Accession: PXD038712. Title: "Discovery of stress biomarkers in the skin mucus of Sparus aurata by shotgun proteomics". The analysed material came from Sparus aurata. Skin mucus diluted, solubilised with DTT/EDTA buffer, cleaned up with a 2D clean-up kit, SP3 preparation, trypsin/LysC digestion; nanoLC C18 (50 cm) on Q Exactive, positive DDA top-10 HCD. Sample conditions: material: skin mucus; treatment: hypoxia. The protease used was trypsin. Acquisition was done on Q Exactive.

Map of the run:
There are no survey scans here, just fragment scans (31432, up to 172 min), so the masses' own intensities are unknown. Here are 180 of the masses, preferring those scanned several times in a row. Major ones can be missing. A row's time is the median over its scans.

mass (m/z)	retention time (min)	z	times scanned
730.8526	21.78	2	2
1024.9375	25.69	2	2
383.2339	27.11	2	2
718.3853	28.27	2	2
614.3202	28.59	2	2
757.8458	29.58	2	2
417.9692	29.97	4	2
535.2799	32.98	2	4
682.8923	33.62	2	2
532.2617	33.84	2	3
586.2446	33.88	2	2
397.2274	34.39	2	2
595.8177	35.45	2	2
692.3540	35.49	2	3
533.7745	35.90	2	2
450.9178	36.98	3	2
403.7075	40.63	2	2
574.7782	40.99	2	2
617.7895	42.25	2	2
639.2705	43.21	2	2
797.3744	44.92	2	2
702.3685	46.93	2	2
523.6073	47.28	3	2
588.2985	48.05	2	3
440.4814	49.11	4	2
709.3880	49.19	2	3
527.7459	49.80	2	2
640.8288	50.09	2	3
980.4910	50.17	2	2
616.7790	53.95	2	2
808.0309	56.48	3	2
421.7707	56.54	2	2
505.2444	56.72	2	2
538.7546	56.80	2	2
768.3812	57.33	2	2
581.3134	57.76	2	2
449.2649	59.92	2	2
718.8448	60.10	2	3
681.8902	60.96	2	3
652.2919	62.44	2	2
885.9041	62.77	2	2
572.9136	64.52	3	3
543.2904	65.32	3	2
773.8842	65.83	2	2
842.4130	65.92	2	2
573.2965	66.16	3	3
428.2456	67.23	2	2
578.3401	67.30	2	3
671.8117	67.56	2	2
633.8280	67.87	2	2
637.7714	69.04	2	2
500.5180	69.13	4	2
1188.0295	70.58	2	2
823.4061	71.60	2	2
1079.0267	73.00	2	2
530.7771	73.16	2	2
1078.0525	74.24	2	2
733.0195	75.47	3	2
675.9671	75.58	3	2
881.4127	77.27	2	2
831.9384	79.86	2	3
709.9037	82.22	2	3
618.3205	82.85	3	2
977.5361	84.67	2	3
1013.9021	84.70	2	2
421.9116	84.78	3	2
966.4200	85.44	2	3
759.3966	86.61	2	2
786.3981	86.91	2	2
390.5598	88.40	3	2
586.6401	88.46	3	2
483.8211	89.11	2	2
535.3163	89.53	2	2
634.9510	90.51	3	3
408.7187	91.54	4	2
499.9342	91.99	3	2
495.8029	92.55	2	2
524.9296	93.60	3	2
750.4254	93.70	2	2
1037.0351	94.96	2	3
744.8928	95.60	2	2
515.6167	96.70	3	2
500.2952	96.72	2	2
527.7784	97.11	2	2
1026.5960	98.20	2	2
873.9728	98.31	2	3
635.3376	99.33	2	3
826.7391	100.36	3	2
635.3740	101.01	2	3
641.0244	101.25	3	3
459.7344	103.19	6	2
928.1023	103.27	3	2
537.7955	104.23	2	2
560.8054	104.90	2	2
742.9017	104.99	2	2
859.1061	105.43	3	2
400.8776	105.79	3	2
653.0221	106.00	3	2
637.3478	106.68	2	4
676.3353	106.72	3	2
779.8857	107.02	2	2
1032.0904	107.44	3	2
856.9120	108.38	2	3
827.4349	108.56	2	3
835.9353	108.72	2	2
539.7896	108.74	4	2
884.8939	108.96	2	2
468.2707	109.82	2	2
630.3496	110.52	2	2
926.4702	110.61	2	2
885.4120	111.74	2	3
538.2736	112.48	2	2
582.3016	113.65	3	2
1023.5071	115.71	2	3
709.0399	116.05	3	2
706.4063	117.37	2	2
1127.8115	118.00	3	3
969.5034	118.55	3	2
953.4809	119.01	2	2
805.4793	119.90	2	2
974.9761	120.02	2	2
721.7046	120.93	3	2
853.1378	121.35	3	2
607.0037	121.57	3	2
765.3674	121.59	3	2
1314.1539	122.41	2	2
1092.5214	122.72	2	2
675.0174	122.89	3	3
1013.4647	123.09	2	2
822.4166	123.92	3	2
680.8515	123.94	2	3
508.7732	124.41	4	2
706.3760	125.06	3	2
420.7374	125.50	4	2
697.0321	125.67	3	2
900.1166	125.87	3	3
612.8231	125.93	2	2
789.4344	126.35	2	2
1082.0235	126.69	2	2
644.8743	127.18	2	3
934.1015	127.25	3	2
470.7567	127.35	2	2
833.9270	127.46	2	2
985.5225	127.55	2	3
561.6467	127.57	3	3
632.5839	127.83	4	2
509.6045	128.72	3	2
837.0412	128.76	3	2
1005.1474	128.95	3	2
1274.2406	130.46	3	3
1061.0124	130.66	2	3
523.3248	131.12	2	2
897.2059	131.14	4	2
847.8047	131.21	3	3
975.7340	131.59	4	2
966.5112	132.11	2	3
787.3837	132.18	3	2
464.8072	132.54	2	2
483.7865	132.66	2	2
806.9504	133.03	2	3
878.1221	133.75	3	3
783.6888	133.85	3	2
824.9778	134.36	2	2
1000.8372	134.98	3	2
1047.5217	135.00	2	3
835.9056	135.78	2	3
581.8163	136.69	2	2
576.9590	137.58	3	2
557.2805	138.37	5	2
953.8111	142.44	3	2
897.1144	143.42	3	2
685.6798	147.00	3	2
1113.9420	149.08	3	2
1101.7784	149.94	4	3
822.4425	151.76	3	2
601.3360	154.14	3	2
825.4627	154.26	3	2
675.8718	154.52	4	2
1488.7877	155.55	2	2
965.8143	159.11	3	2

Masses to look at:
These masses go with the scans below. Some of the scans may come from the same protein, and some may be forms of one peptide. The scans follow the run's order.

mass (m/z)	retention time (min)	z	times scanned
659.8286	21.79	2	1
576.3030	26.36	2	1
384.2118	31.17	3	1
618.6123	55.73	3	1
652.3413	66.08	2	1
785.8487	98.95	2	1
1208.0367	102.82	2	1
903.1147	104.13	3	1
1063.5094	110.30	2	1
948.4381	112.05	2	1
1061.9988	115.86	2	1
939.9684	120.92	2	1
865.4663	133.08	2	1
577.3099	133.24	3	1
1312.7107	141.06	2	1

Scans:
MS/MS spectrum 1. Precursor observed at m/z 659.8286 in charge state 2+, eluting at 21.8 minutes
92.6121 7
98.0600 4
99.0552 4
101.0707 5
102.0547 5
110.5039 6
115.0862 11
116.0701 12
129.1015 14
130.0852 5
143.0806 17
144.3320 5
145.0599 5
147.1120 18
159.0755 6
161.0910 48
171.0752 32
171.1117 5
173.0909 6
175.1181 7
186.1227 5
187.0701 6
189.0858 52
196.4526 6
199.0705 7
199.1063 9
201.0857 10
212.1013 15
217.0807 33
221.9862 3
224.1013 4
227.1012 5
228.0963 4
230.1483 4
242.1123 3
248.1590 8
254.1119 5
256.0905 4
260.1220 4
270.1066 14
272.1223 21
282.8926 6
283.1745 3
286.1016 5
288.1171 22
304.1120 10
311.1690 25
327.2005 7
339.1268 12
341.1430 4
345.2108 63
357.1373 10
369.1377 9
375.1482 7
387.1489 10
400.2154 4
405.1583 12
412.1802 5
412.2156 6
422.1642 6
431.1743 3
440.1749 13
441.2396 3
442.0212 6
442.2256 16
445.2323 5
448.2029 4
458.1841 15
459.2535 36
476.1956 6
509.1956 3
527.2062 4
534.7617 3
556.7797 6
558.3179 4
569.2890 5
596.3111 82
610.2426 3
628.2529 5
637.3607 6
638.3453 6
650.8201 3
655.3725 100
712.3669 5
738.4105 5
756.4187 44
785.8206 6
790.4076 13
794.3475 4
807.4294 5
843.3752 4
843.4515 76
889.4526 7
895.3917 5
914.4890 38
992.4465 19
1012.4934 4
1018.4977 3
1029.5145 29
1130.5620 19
Assigned peaks: y6+ 655.3725, y8+ 843.4515, y3+ 345.2108, b2+ 189.0858, a2+ 161.0910, y7+ 756.4187, y9+ 914.4890, y4+ 459.2535, internal TD 217.0807, b2-H2O+ 171.0752, y10+ 1029.5145, internal PVN 311.1690, internal TDA 288.1171, b3-H2O+ 272.1223, y11+ 1130.5620, y1+ 147.1120, y4-NH3+ 442.2256, b5-H2O+ 458.1841, internal NP 212.1013, internal TDA-H2O 270.1066, y1-H2O+ 129.1015, b4+ 405.1583, b4-H2O+ 387.1489, internal STD 304.1120, internal TP 199.1063, y2+ 248.1590, internal TD-H2O 199.0705, internal STDA 375.1482, y3-H2O+ 327.2005, y6-NH3+ 638.3453, internal TPVN 412.2156, b5+ 476.1956, y6-H2O+ 637.3607, internal AS 159.0755, y11-H2O++ 556.7797, internal DA 187.0701, internal STD-H2O 286.1016, y1-NH3+ 130.0852, internal TP-CO 171.1117, y7-H2O+ 738.4105, internal AST 260.1220, y10-NH3+ 1012.4934, a5+ 448.2029, y5+ 558.3179, y2-H2O+ 230.1483, y4-H2O+ 441.2396, internal AST-H2O 242.1123, precursor-H2O++ 650.8201
Top candidate: TSTDASTPVNPTK
How sure: very high, 99%
From: Family with sequence similarity 83 member G (FAM83G, A0A671V3V3)

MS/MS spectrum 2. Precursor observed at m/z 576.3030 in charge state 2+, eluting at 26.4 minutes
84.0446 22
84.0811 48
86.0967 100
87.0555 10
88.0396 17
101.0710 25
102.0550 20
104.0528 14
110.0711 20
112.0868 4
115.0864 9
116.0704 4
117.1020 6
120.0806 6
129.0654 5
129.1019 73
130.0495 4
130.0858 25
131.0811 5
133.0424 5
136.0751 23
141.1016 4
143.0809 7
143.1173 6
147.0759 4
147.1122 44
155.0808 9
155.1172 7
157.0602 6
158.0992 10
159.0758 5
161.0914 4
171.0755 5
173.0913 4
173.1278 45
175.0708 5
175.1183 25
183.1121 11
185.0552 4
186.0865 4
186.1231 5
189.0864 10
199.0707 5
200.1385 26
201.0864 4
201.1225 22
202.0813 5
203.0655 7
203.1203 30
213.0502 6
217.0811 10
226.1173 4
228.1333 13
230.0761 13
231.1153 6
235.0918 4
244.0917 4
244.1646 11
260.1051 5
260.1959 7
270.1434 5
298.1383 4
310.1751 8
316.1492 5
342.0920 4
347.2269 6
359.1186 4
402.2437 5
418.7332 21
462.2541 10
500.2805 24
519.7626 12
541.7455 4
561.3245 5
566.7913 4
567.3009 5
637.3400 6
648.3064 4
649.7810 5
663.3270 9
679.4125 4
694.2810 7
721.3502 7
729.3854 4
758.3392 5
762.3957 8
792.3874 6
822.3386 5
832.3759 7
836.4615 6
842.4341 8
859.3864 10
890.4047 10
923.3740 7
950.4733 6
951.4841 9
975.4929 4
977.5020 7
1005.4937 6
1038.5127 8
Assigned peaks: Imm-L/I 86.0967, y1-H2O+ 129.1019, Imm-K-NH3 84.0811, a2+ 173.1278, y1+ 147.1122, y1-NH3+ 130.0858, Imm-Q 101.0710, Imm-Y 136.0751, Imm-E-H2O 84.0446, b2+ 201.1225, y6++ 418.7332, Imm-E 102.0550, Imm-D 88.0396, y8++ 519.7626, b2-H2O+ 183.1121, y7+ 951.4841, b7+ 842.4341, y8+ 1038.5127, y2+ 310.1751, a8+ 977.5020, b8+ 1005.4937, y6+ 836.4615, precursor-H2O++ 567.3009, b3+ 316.1492, Imm-R-NH3 112.0868, b3-H2O+ 298.1383
Top candidate: LSDLREQYK
How sure: high, 90%
From: Si:dkey-85k7.12 (A0A671UPQ6)

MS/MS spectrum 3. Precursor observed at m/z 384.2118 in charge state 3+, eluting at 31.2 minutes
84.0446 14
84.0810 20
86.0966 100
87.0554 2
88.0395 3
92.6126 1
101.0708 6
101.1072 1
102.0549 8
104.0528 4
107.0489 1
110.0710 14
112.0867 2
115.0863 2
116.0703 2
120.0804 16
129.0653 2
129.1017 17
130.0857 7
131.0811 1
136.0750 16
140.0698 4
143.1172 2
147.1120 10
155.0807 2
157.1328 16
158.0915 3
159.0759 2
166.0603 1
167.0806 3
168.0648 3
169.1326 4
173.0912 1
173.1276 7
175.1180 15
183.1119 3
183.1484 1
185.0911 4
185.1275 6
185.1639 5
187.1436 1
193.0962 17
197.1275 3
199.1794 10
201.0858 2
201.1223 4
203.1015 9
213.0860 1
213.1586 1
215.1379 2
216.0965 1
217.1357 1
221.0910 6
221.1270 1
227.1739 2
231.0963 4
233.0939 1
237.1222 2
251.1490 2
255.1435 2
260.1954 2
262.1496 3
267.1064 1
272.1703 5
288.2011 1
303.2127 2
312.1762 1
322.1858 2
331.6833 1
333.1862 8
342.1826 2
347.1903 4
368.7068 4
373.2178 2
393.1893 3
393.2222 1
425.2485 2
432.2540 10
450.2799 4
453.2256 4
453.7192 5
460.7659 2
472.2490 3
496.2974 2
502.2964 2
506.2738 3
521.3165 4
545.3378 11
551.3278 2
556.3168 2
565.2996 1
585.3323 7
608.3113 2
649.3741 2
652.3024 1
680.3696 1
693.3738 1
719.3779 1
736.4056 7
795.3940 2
Assigned peaks: Imm-L/I 86.0966, Imm-K-NH3 84.0810, y1-H2O+ 129.1017, Imm-F 120.0804, Imm-E-H2O 84.0446, y1+ 147.1120, a2+ 203.1015, Imm-E 102.0549, y6+ 736.4056, y1-NH3+ 130.0857, Imm-Q 101.0708, y4+ 521.3165, y3+ 450.2799, b2+ 231.0963, y6++ 368.7068, y5+ 649.3741, Imm-R-NH3 112.0867, y2+ 303.2127, y8++ 460.7659, y7++ 425.2485, b2-H2O+ 213.0860, y6-NH3+ 719.3779, Imm-K 101.1072
Top candidate: TEALSQAFRK
How sure: very high, 99%
From: RuvB-like helicase (RUVBL2, A0A671U7G8)

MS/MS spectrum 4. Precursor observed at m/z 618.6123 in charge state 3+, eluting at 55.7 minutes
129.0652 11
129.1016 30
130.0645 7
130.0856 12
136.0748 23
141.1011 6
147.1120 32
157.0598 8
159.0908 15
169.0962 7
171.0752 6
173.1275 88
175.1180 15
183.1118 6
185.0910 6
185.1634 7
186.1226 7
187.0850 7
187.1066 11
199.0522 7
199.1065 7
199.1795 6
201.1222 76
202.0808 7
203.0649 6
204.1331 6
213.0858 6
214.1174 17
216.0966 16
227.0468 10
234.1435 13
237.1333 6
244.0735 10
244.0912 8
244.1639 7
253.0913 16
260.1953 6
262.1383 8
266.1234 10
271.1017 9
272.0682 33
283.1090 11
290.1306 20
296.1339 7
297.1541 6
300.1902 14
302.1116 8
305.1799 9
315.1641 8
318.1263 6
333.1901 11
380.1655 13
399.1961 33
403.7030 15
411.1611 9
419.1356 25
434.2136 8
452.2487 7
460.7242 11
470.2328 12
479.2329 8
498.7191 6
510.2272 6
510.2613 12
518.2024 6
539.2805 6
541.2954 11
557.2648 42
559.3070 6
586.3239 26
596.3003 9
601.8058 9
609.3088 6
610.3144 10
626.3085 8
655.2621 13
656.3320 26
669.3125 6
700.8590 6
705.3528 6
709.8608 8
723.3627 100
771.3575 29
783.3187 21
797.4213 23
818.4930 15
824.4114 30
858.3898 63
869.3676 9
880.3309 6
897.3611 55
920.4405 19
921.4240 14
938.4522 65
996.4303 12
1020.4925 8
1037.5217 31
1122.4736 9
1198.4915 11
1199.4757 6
Assigned peaks: y8+ 858.3898, b7+ 897.3611, y5+ 557.2648, y3+ 399.1961, b2+ 272.0682, y1+ 147.1120, y1-H2O+ 129.1016, y7+ 771.3575, y6+ 656.3320, b3+ 419.1356, b6+ 783.3187, internal HQN 380.1655, b5+ 655.2621, y4+ 470.2328, y1-NH3+ 130.0856, b8+ 996.4303, b10+ 1198.4915, a2+ 244.0735, a7+ 869.3676, internal SAHD 411.1611, y9++ 479.2329, y2+ 262.1383, internal SAH 296.1339, b8++ 498.7191, b4+ 518.2024, b7-NH3+ 880.3309
Top candidate: C(+57.02)Q(-17.03)FVHQNVSDVSAHDK
How sure: moderate, 70%
From: Si:dkey-85k7.12 (A0A671UPQ6), if the peptide is right

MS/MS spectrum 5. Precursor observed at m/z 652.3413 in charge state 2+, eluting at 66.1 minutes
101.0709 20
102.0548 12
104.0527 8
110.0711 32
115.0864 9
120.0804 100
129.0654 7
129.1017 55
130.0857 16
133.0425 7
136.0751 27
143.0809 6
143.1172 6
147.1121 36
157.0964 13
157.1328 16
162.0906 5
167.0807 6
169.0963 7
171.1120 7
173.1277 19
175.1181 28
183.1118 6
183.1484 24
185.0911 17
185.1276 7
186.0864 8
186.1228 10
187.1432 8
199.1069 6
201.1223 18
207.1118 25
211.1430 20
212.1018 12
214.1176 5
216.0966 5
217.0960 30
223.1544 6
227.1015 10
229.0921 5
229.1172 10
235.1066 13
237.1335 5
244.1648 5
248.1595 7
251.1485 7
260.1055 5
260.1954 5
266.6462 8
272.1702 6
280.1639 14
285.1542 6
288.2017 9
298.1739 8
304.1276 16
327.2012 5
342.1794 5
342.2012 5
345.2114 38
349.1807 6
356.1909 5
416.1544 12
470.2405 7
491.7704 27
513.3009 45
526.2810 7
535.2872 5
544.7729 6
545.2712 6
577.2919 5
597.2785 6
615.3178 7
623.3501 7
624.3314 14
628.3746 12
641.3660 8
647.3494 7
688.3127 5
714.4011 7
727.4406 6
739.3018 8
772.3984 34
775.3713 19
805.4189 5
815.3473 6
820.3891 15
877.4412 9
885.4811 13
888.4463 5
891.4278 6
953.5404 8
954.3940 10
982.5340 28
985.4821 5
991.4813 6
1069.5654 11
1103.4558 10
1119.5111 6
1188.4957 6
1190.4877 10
Assigned peaks: Imm-F 120.0804, y1-H2O+ 129.1017, y5+ 513.3009, y3+ 345.2114, y1+ 147.1121, y7+ 772.3984, b2-H2O+ 217.0960, y9+ 982.5340, y9++ 491.7704, a2+ 207.1118, Imm-Q 101.0709, y1-NH3+ 130.0857, b3-H2O+ 304.1276, y6-NH3+ 624.3314, internal SPL-H2O 280.1639, y8+ 885.4811, b2+ 235.1066, y10+ 1069.5654, Imm-M 104.0527, internal SPL 298.1739, internal PLMQ 470.2405, y10-H2O++ 526.2810, y6-H2O+ 623.3501, y2+ 248.1595, y10++ 535.2872, y3-H2O+ 327.2012
Top candidate: FSSPLMQPAPTK
How sure: very high, 99%
From: Family with sequence similarity 83 member G (FAM83G, A0A671V3V3)

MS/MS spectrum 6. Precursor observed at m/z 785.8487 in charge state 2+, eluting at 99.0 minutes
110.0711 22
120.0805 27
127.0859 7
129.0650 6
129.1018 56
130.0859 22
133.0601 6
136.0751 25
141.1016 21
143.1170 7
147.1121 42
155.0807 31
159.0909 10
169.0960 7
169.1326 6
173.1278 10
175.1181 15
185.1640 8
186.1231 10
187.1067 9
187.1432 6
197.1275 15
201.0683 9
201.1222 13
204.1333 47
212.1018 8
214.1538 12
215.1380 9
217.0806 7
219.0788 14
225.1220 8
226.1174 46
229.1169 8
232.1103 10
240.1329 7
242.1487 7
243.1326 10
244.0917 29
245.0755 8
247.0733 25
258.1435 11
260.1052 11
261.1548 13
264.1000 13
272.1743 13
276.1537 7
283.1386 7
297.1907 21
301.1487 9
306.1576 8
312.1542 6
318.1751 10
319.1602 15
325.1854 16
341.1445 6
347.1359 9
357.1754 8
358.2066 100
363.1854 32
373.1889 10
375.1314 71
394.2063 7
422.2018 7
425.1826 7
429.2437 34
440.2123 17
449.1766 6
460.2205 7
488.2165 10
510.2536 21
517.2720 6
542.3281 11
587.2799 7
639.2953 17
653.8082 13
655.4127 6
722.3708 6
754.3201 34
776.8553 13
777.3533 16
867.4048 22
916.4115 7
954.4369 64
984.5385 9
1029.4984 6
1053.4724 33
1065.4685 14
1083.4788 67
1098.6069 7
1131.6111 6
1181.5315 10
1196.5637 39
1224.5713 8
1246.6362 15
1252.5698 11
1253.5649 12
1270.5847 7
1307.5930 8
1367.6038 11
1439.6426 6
Assigned peaks: b3+ 375.1314, y9+ 1083.4788, y8+ 954.4369, y1-H2O+ 129.1018, y1+ 147.1121, y10+ 1196.5637, y6+ 754.3201, y3+ 363.1854, Imm-F 120.0805, b2+ 247.0733, y7+ 867.4048, y1-NH3+ 130.0859, y4+ 510.2536, y5+ 639.2953, y9-H2O+ 1065.4685, a2+ 219.0788, y11-H2O++ 653.8082, y2-H2O+ 258.1435, b4+ 488.2165, a3+ 347.1359, y11-NH3+ 1307.5930, internal DQL 357.1754, y2+ 276.1537, a4+ 460.2205, y12+ 1439.6426
Top candidate: MDQLESLDEFSEK
How sure: very high, 99%
From: Family with sequence similarity 83 member G (FAM83G, A0A671V3V3)

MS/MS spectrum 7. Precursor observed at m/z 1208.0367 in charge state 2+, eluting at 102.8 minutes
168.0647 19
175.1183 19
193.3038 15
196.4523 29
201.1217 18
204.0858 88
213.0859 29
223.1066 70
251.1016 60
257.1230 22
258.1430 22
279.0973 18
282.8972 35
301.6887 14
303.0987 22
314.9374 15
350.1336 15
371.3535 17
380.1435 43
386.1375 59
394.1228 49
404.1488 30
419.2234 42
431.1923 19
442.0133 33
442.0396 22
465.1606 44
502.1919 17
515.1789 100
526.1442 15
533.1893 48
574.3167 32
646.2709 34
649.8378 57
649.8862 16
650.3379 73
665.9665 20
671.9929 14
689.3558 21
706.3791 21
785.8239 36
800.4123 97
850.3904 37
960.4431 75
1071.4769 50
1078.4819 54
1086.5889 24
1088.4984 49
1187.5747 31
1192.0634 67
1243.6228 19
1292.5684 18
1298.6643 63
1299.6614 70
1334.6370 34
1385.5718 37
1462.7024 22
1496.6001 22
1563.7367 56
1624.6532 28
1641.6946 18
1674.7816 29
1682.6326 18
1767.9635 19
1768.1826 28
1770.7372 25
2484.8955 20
Assigned peaks: y7+ 800.4123, y8+ 960.4431, a2+ 251.1016, y13+ 1563.7367, y9-NH3+ 1071.4769, b3+ 394.1228, y9+ 1088.4984, b4+ 465.1606, y11+ 1334.6370, y5+ 574.3167, y10+ 1187.5747, y14-NH3+ 1674.7816, y12+ 1462.7024, y2-NH3+ 258.1430, internal GAQ 257.1230, b2+ 279.0973, internal YDA 350.1336
Top candidate: DYDAMGAQTQFVQC(+57.02)PEGELQK
How sure: very high, 99%
From: RuvB-like helicase (RUVBL2, A0A671U7G8)

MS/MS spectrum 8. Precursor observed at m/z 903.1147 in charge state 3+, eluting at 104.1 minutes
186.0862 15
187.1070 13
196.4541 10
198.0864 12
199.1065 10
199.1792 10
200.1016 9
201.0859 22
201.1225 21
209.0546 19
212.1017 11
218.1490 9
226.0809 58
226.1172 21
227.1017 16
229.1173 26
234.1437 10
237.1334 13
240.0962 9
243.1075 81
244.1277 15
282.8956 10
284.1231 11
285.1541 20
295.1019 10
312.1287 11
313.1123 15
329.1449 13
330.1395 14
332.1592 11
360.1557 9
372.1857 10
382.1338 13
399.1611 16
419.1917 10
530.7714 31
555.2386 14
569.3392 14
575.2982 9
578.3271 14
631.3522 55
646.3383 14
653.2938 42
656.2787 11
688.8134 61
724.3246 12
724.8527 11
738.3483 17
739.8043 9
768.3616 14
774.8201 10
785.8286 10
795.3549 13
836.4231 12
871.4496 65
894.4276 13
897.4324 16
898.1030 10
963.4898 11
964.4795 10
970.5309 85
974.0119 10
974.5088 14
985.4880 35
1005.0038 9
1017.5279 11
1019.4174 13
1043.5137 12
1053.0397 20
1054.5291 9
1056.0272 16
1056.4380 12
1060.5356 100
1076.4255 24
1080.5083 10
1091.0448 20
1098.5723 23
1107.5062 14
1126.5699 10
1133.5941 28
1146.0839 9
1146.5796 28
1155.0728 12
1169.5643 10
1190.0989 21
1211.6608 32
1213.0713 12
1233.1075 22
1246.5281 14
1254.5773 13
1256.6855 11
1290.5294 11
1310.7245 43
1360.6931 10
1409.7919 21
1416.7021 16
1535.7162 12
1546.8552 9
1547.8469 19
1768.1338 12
Assigned peaks: b2+ 243.1075, y8+ 871.4496, b2-NH3+ 226.0809, y12+ 1310.7245, y9+ 985.4880, y11+ 1211.6608, y10+ 1098.5723, y23++ 1233.1075, y2-NH3+ 201.1225, y13+ 1409.7919, y20++ 1053.0397, precursor-NH3+++ 897.4324, b4-H2O+ 399.1611, b3-NH3+ 313.1123, b3+ 330.1395, internal PQAEE 555.2386, y18++ isotope 974.5088, y6+ 646.3383, internal QAE 329.1449, b3-H2O+ 312.1287, b6-H2O+ 656.2787, y19++ 1017.5279, y18++ 974.0119, y5+ 575.2982, y2+ 218.1490, y21++ 1146.0839, y14+ 1546.8552
Top candidate: NQSSWASGEDVHVVLINPQAEEVAK
How sure: very high, 99%
From: Lamin B1 (LMNB1, A0A671VN47)

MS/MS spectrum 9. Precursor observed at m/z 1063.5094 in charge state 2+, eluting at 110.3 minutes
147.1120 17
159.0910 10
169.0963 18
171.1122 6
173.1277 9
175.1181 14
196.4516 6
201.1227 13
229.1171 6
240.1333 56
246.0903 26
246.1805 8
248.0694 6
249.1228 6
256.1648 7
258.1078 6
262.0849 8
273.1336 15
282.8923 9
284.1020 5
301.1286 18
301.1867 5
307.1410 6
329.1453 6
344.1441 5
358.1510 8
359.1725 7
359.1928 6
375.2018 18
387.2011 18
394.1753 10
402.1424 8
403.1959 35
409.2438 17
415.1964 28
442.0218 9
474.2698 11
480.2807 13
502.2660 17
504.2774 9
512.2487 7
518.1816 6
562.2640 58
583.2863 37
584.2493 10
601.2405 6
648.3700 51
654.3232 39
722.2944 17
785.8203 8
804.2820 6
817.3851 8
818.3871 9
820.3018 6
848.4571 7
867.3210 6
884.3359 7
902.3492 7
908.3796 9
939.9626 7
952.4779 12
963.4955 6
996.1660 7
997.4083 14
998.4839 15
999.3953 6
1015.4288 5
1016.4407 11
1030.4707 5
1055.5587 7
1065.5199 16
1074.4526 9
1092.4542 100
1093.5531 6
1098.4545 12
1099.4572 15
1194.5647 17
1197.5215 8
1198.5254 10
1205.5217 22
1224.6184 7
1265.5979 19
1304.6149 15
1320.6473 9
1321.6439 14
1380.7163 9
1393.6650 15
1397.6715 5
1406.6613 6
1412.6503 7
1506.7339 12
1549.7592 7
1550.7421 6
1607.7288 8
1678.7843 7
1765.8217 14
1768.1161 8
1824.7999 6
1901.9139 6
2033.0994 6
Assigned peaks: y12+ 1265.5979, y11+ 1194.5647, y1+ 147.1120, y10+ 1065.5199, y13+ 1393.6650, b2+ 201.1227, y14+ 1506.7339, a2+ 173.1277, y2+ 246.1805
Top candidate: SITC(+57.02)SALQAEANTDFAEAVK
How sure: high, 90%
From: DNA-dependent protein kinase catalytic subunit (PRKDC, A0A671UDM0)
Likely co-fragmented peptide: NWGC(+57.02)SNTVIPSWC(+57.02)PASC(+57.02)K/2 at m/z 1062.46, with b2+ 301.1286, y2+ 307.1410, b3+ 358.1510, y3+ 394.1753, b4+ 518.1816, y5+ 562.2640, y6+ 722.2944, b7+ 820.3018, y9+ 1092.4542, y11+ 1304.6149

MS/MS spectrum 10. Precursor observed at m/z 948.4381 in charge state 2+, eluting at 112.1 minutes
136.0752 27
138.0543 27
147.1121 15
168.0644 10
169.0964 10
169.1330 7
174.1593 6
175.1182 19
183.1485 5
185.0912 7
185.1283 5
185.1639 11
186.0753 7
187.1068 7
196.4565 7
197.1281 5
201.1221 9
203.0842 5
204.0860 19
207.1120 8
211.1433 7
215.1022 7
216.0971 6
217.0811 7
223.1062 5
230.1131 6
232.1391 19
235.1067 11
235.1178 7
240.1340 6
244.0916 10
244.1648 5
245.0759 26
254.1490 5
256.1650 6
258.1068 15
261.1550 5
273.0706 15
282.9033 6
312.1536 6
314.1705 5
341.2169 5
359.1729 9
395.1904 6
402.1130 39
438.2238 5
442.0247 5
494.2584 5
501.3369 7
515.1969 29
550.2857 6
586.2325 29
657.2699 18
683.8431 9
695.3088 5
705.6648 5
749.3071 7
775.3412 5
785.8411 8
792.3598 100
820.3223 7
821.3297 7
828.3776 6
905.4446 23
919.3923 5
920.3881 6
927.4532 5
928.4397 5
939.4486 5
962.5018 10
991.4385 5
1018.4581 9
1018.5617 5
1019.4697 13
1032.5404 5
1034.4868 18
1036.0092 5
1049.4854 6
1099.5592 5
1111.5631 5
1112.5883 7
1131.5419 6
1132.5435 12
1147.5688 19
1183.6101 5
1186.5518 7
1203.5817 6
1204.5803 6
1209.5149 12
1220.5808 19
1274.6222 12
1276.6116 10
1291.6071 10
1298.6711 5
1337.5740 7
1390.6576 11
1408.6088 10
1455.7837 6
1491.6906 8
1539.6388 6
Assigned peaks: y7+ 792.3598, Imm-Y 136.0752, y8+ 905.4446, y2+ 232.1391, y1+ 175.1182, y10+ 1147.5688, y9+ 1034.4868, b3+ 258.1068, y12+ 1390.6576, y11+ 1276.6116, y13+ 1491.6906, b7+ 749.3071, a3+ 230.1131, y7-NH3+ 775.3412, y6+ 695.3088, b9+ 991.4385
Top candidate: ADAFTNELEIPGQYDGR
How sure: very high, 99%
From: DNA-dependent protein kinase catalytic subunit (PRKDC, A0A671UDM0)

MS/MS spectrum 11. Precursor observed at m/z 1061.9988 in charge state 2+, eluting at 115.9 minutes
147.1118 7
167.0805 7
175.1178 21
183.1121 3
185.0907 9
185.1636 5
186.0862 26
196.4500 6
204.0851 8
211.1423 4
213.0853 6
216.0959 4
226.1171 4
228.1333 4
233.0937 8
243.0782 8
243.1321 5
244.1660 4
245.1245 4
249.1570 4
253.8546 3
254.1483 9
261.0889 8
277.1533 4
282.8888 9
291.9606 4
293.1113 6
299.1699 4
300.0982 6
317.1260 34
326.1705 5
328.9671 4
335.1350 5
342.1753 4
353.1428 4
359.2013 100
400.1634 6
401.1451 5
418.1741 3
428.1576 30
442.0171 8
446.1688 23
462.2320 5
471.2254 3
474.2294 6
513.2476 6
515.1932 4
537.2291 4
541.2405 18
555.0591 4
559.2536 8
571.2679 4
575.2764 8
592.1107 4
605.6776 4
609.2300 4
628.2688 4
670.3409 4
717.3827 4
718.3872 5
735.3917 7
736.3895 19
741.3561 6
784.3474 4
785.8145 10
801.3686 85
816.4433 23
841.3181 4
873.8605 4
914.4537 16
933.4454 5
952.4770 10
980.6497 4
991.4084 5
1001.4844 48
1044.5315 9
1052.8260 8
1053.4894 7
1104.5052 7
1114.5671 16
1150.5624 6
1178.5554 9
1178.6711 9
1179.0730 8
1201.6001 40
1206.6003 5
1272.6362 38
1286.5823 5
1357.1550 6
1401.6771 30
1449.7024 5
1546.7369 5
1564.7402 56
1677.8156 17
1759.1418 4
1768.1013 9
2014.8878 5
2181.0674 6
Assigned peaks: y3+ 359.2013, y7+ 801.3686, y14+ 1564.7402, y9+ 1001.4844, y11+ 1201.6001, y12+ 1272.6362, internal MGQ 317.1260, b4-H2O+ 428.1576, y13+ 1401.6771, internal GQ 186.0862, b4+ 446.1688, y1+ 175.1178, b5-H2O+ 541.2405, y15+ 1677.8156, y8+ 914.4537, y10+ 1114.5671, internal PS 185.0907, a2+ 233.0937, y5+ 575.2764, b2-H2O+ 243.0782, b5+ 559.2536, b2+ 261.0889, b10-H2O+ 1104.5052, internal PS-H2O 167.0805, precursor-NH3++ 1053.4894, internal DP 213.0853, y4+ 474.2294, internal YE 293.1113, b3-H2O+ 300.0982, y14-H2O+ 1546.7369, b9-H2O+ 991.4084, internal GQIY 462.2320, y3-NH3+ 342.1753, y7-NH3+ 784.3474, internal IY-CO 249.1570, internal GQI 299.1699, internal IY 277.1533, internal LP 211.1423, y2-NH3+ 245.1245, a4+ 418.1741
Top candidate: EMGQIYEASLSLPETDPSR
How sure: very high, 99%
From: Si:dkey-85k7.12 (A0A671UPQ6)

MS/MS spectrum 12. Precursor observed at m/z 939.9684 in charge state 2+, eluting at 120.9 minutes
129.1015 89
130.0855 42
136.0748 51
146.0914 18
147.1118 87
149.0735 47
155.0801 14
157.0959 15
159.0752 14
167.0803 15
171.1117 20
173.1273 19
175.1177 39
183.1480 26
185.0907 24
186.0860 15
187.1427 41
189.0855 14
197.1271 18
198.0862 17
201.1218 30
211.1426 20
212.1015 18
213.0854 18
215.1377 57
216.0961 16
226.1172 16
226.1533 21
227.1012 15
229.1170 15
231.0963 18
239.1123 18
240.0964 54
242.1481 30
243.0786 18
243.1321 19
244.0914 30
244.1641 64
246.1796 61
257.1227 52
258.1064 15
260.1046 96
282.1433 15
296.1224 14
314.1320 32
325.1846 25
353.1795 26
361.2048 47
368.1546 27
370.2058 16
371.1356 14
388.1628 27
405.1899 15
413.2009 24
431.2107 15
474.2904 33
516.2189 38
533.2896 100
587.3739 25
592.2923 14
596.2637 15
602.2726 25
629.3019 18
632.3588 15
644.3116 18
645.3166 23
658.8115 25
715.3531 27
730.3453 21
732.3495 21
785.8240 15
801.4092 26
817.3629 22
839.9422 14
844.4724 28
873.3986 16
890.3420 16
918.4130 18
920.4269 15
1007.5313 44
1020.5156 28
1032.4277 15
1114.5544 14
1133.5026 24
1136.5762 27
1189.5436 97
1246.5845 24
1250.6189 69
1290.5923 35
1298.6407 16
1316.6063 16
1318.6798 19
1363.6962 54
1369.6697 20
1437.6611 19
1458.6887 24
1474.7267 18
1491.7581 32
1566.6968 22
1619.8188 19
Assigned peaks: b2+ 260.1046, y1-H2O+ 129.1015, y1+ 147.1118, y10+ 1250.6189, y2+ 246.1796, y11+ 1363.6962, Imm-Y 136.0748, y3+ 361.2048, y8+ 1007.5313, y1-NH3+ 130.0855, b4+ 516.2189, y4+ 474.2904, y12+ 1491.7581, y7+ 844.4724, b3+ 388.1628, y9+ 1136.5762, y13-H2O++ 801.4092, y5+ 587.3739, y13+ 1619.8188, b5+ 629.3019, b2-NH3+ 243.0786, y12-NH3+ 1474.7267, internal QQL 370.2058, b3-NH3+ 371.1356
Top candidate: MQQQLNEYEQLLDVK
How sure: very high, 99%
From: Lamin B1 (LMNB1, A0A671VN47)

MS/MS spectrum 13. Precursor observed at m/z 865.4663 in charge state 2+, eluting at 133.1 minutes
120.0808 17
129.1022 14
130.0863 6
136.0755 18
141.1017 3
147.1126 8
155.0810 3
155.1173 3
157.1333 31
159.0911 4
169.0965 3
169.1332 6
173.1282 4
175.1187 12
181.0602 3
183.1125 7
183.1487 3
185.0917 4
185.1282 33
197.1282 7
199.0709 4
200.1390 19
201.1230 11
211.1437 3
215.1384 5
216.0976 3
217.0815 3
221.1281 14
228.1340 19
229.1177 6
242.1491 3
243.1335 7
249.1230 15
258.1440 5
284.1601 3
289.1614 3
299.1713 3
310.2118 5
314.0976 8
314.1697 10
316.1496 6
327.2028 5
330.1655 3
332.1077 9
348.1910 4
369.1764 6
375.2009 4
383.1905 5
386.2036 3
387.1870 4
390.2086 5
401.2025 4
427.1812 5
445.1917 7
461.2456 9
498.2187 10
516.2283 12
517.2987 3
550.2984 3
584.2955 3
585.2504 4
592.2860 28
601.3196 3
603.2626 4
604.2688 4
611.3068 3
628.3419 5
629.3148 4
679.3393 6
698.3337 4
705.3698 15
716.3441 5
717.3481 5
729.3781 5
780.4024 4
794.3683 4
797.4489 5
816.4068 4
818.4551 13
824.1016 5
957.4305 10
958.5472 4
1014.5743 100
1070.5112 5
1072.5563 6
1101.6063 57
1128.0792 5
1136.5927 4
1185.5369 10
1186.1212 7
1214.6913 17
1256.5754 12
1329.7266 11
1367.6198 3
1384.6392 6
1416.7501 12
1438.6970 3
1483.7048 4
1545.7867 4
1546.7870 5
Assigned peaks: y9+ 1014.5743, y10+ 1101.6063, b2+ 185.1282, a2+ 157.1333, y5+ 592.2860, y11+ 1214.6913, y6+ 705.3698, y7+ 818.4551, y13+ 1416.7501, b5+ 516.2283, y1+ 175.1187, y12+ 1329.7266, internal LS 201.1230, b5-H2O+ 498.2187, b3+ 314.1697, internal ESD 332.1077, y4+ 461.2456, internal ESD-H2O 314.0976, internal PV 197.1282, internal LE 243.1335, internal LS-H2O 183.1125, internal LESD 445.1917, internal PV-CO 169.1332, internal SDL 316.1496, internal DL 229.1177, y3+ 390.2086, y14+ isotope 1546.7870, internal PVL 310.2118, b7+ 716.3441, b4-H2O+ 383.1905, internal LE-CO 215.1384, b7-H2O+ 698.3337, internal ES-H2O 199.0709, y14+ 1545.7867, internal LS-CO 173.1282, internal SP 185.0917, b4+ 401.2025, b6+ 629.3148, internal TN 216.0976, y2+ 289.1614, a6+ 601.3196, internal ES 217.0815, internal LES 330.1655, b6-H2O+ 611.3068, internal SPV 284.1601
Top candidate: ALESDLSPVLIMATNR
How sure: high, 90%
From: RuvB-like helicase (RUVBL2, A0A671U7G8)
Likely co-fragmented peptide: TFVQADIYDEFVER/2 at m/z 866.42, with b2+ 249.1230, b3+ 348.1910, y4+ 550.2984, y5+ 679.3393, y6+ 794.3683, y7+ 957.4305, y8+ 1070.5112, y9+ 1185.5369, y10+ 1256.5754, y11+ 1384.6392, y12+ 1483.7048

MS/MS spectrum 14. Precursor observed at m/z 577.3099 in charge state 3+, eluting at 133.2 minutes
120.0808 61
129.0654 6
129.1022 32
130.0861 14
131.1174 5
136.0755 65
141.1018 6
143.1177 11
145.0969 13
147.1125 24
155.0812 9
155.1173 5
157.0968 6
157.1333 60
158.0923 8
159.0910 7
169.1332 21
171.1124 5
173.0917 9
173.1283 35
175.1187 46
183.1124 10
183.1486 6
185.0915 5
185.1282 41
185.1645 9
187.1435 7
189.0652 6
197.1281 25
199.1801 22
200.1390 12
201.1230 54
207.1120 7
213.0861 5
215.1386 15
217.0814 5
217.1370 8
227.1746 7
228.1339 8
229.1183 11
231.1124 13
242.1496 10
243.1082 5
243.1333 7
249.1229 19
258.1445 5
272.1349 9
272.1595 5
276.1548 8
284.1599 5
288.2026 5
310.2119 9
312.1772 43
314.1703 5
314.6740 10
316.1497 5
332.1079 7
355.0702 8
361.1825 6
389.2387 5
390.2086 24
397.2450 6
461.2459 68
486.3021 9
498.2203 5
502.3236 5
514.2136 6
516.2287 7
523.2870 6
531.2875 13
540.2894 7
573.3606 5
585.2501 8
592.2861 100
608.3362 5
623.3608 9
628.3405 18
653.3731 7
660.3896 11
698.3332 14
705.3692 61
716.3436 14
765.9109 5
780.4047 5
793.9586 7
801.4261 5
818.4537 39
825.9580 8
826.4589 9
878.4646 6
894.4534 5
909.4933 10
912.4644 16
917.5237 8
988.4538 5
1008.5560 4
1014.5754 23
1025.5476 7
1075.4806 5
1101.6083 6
The same neutral mass as scan 13, in a different charge state and at about the same time. Shared peaks include scan 13's y1+, y3+, y4+, y5+, y6+, y7+, y9+ and y10+.
Assigned peaks: y5+ 592.2861, y4+ 461.2459, y6+ 705.3692, a2+ 157.1333, y1+ 175.1187, b2+ 185.1282, y7+ 818.4537, y3+ 390.2086, y9+ 1014.5754, b9+ 912.4644, b7-H2O+ 698.3332, b7+ 716.3436, internal PVL 310.2119, y2-NH3+ 272.1349, y1-NH3+ 158.0923, y8+ 917.5237, internal ESD 332.1079, b10+ 1025.5476, b5+ 516.2287, internal LSPV 397.2450, y10+ 1101.6083, b5-H2O+ 498.2203, b3+ 314.1703, internal SDL 316.1497, b9-H2O+ 894.4534, internal SPV 284.1599, y7-NH3+ 801.4261
Top candidate: ALESDLSPVLIMATNR
How sure: very high, 99%
From: RuvB-like helicase (RUVBL2, A0A671U7G8)
Likely co-fragmented peptide: SISFHPSGDFLLVGTQHPTLR/4 at m/z 578.06, with b2+ 201.1230, y2+ 288.2026, y4+ 486.3021, y5+ 623.3608, y8+ 909.4933, y9+ 1008.5560, b10+ 1075.4806

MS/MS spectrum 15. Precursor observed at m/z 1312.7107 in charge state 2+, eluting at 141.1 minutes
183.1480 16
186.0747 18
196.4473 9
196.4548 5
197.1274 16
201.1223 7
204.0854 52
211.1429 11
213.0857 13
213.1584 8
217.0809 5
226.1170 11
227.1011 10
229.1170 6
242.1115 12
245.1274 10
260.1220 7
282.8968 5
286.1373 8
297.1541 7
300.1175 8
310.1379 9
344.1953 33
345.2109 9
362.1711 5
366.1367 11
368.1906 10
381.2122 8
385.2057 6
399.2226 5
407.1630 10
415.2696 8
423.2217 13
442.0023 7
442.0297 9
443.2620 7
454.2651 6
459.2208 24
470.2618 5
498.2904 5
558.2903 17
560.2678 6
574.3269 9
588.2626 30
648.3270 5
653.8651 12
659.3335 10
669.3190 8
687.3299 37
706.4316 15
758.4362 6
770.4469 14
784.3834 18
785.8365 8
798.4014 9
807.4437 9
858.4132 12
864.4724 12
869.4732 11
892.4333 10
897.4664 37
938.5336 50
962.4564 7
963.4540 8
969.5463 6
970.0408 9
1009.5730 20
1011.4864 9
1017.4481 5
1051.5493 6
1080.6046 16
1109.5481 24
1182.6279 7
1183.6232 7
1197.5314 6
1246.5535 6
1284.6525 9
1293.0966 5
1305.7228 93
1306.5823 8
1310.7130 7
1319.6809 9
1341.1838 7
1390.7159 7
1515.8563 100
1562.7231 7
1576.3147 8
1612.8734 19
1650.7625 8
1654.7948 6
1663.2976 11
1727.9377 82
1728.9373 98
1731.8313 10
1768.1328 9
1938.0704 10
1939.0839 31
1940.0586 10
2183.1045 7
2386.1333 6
Assigned peaks: y16+ 1515.8563, y18+ isotope 1728.9373, y14+ 1305.7228, y18+ 1727.9377, y10+ 938.5336, b8+ 897.4664, b6+ 687.3299, b3+ 344.1953, internal PFVDE 588.2626, b10+ 1109.5481, internal PFVD 459.2208, y11+ 1009.5730, y17-H2O+ 1612.8734, b7+ 784.3834, b5+ 558.2903, y12+ 1080.6046, b2+ 197.1274, internal PI-CO 183.1480, y8+ 770.4469, internal PIPD 423.2217, internal PD 213.0857, y18++ 864.4724, a8+ 869.4732, internal PQ 226.1170, internal PI 211.1429, a6+ 659.3335, y20+ 1938.0704, internal PQAA 368.1906, internal PF 245.1274, internal EP 227.1011, b12+ 1319.6809, y6+ 574.3269, y20++ isotope 970.0408, internal PDP 310.1379, b6-H2O+ 669.3190, a4+ 415.2696, internal PQA 297.1541, b4+ 443.2620, y16++ 758.4362, y20++ 969.5463, internal PDPIPQ 648.3270, internal FVD 362.1711
Top candidate: VPFVDEPIPDPIPQAAPAPVSAAVAR
How sure: very high, 99%
From: Family with sequence similarity 83 member G (FAM83G, A0A671V3V3)

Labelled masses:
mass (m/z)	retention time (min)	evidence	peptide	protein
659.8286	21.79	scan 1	TSTDASTPVNPTK	FAM83G
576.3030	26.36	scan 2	LSDLREQYK	Si:dkey-85k7.12 (A0A671UPQ6)
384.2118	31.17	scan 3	TEALSQAFRK	RUVBL2
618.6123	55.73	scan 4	C(+57.02)Q(-17.03)FVHQNVSDVSAHDK (uncertain)	Si:dkey-85k7.12 (A0A671UPQ6), if the peptide is right
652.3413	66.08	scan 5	FSSPLMQPAPTK	FAM83G
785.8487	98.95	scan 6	MDQLESLDEFSEK	FAM83G
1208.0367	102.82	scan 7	DYDAMGAQTQFVQC(+57.02)PEGELQK	RUVBL2
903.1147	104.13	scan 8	NQSSWASGEDVHVVLINPQAEEVAK	LMNB1
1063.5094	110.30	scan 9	SITC(+57.02)SALQAEANTDFAEAVK	PRKDC
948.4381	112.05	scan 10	ADAFTNELEIPGQYDGR	PRKDC
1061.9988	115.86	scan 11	EMGQIYEASLSLPETDPSR	Si:dkey-85k7.12 (A0A671UPQ6)
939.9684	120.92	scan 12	MQQQLNEYEQLLDVK	LMNB1
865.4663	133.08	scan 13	ALESDLSPVLIMATNR	RUVBL2
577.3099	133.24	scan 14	ALESDLSPVLIMATNR	RUVBL2
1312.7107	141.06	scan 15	VPFVDEPIPDPIPQAAPAPVSAAVAR	FAM83G

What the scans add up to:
- Scans 1, 5, 6 and 15: 4 peptides of Family with sequence similarity 83 member G (FAM83G, A0A671V3V3). These scans cover residues 328-353, 464-475, 496-508 and 607-619 of its 871 residues.
- Scans 2 and 11: 2 peptides of Si:dkey-85k7.12 (A0A671UPQ6). These scans cover residues 433-441 and 473-491 of its 1461 residues. Scan 4 may belong here too.
- Scans 3, 7, 13 and 14: 3 peptides of RuvB-like helicase (RUVBL2, A0A671U7G8). These scans cover residues 118-127, 216-236 and 317-332 of its 465 residues.
- Scans 8 and 12: 2 peptides of Lamin B1 (LMNB1, A0A671VN47). These scans cover residues 353-367 and 518-542 of its 587 residues.
- Scans 9 and 10: 2 peptides of DNA-dependent protein kinase catalytic subunit (PRKDC, A0A671UDM0). These scans cover residues 2907-2926 and 3628-3644 of its 4063 residues.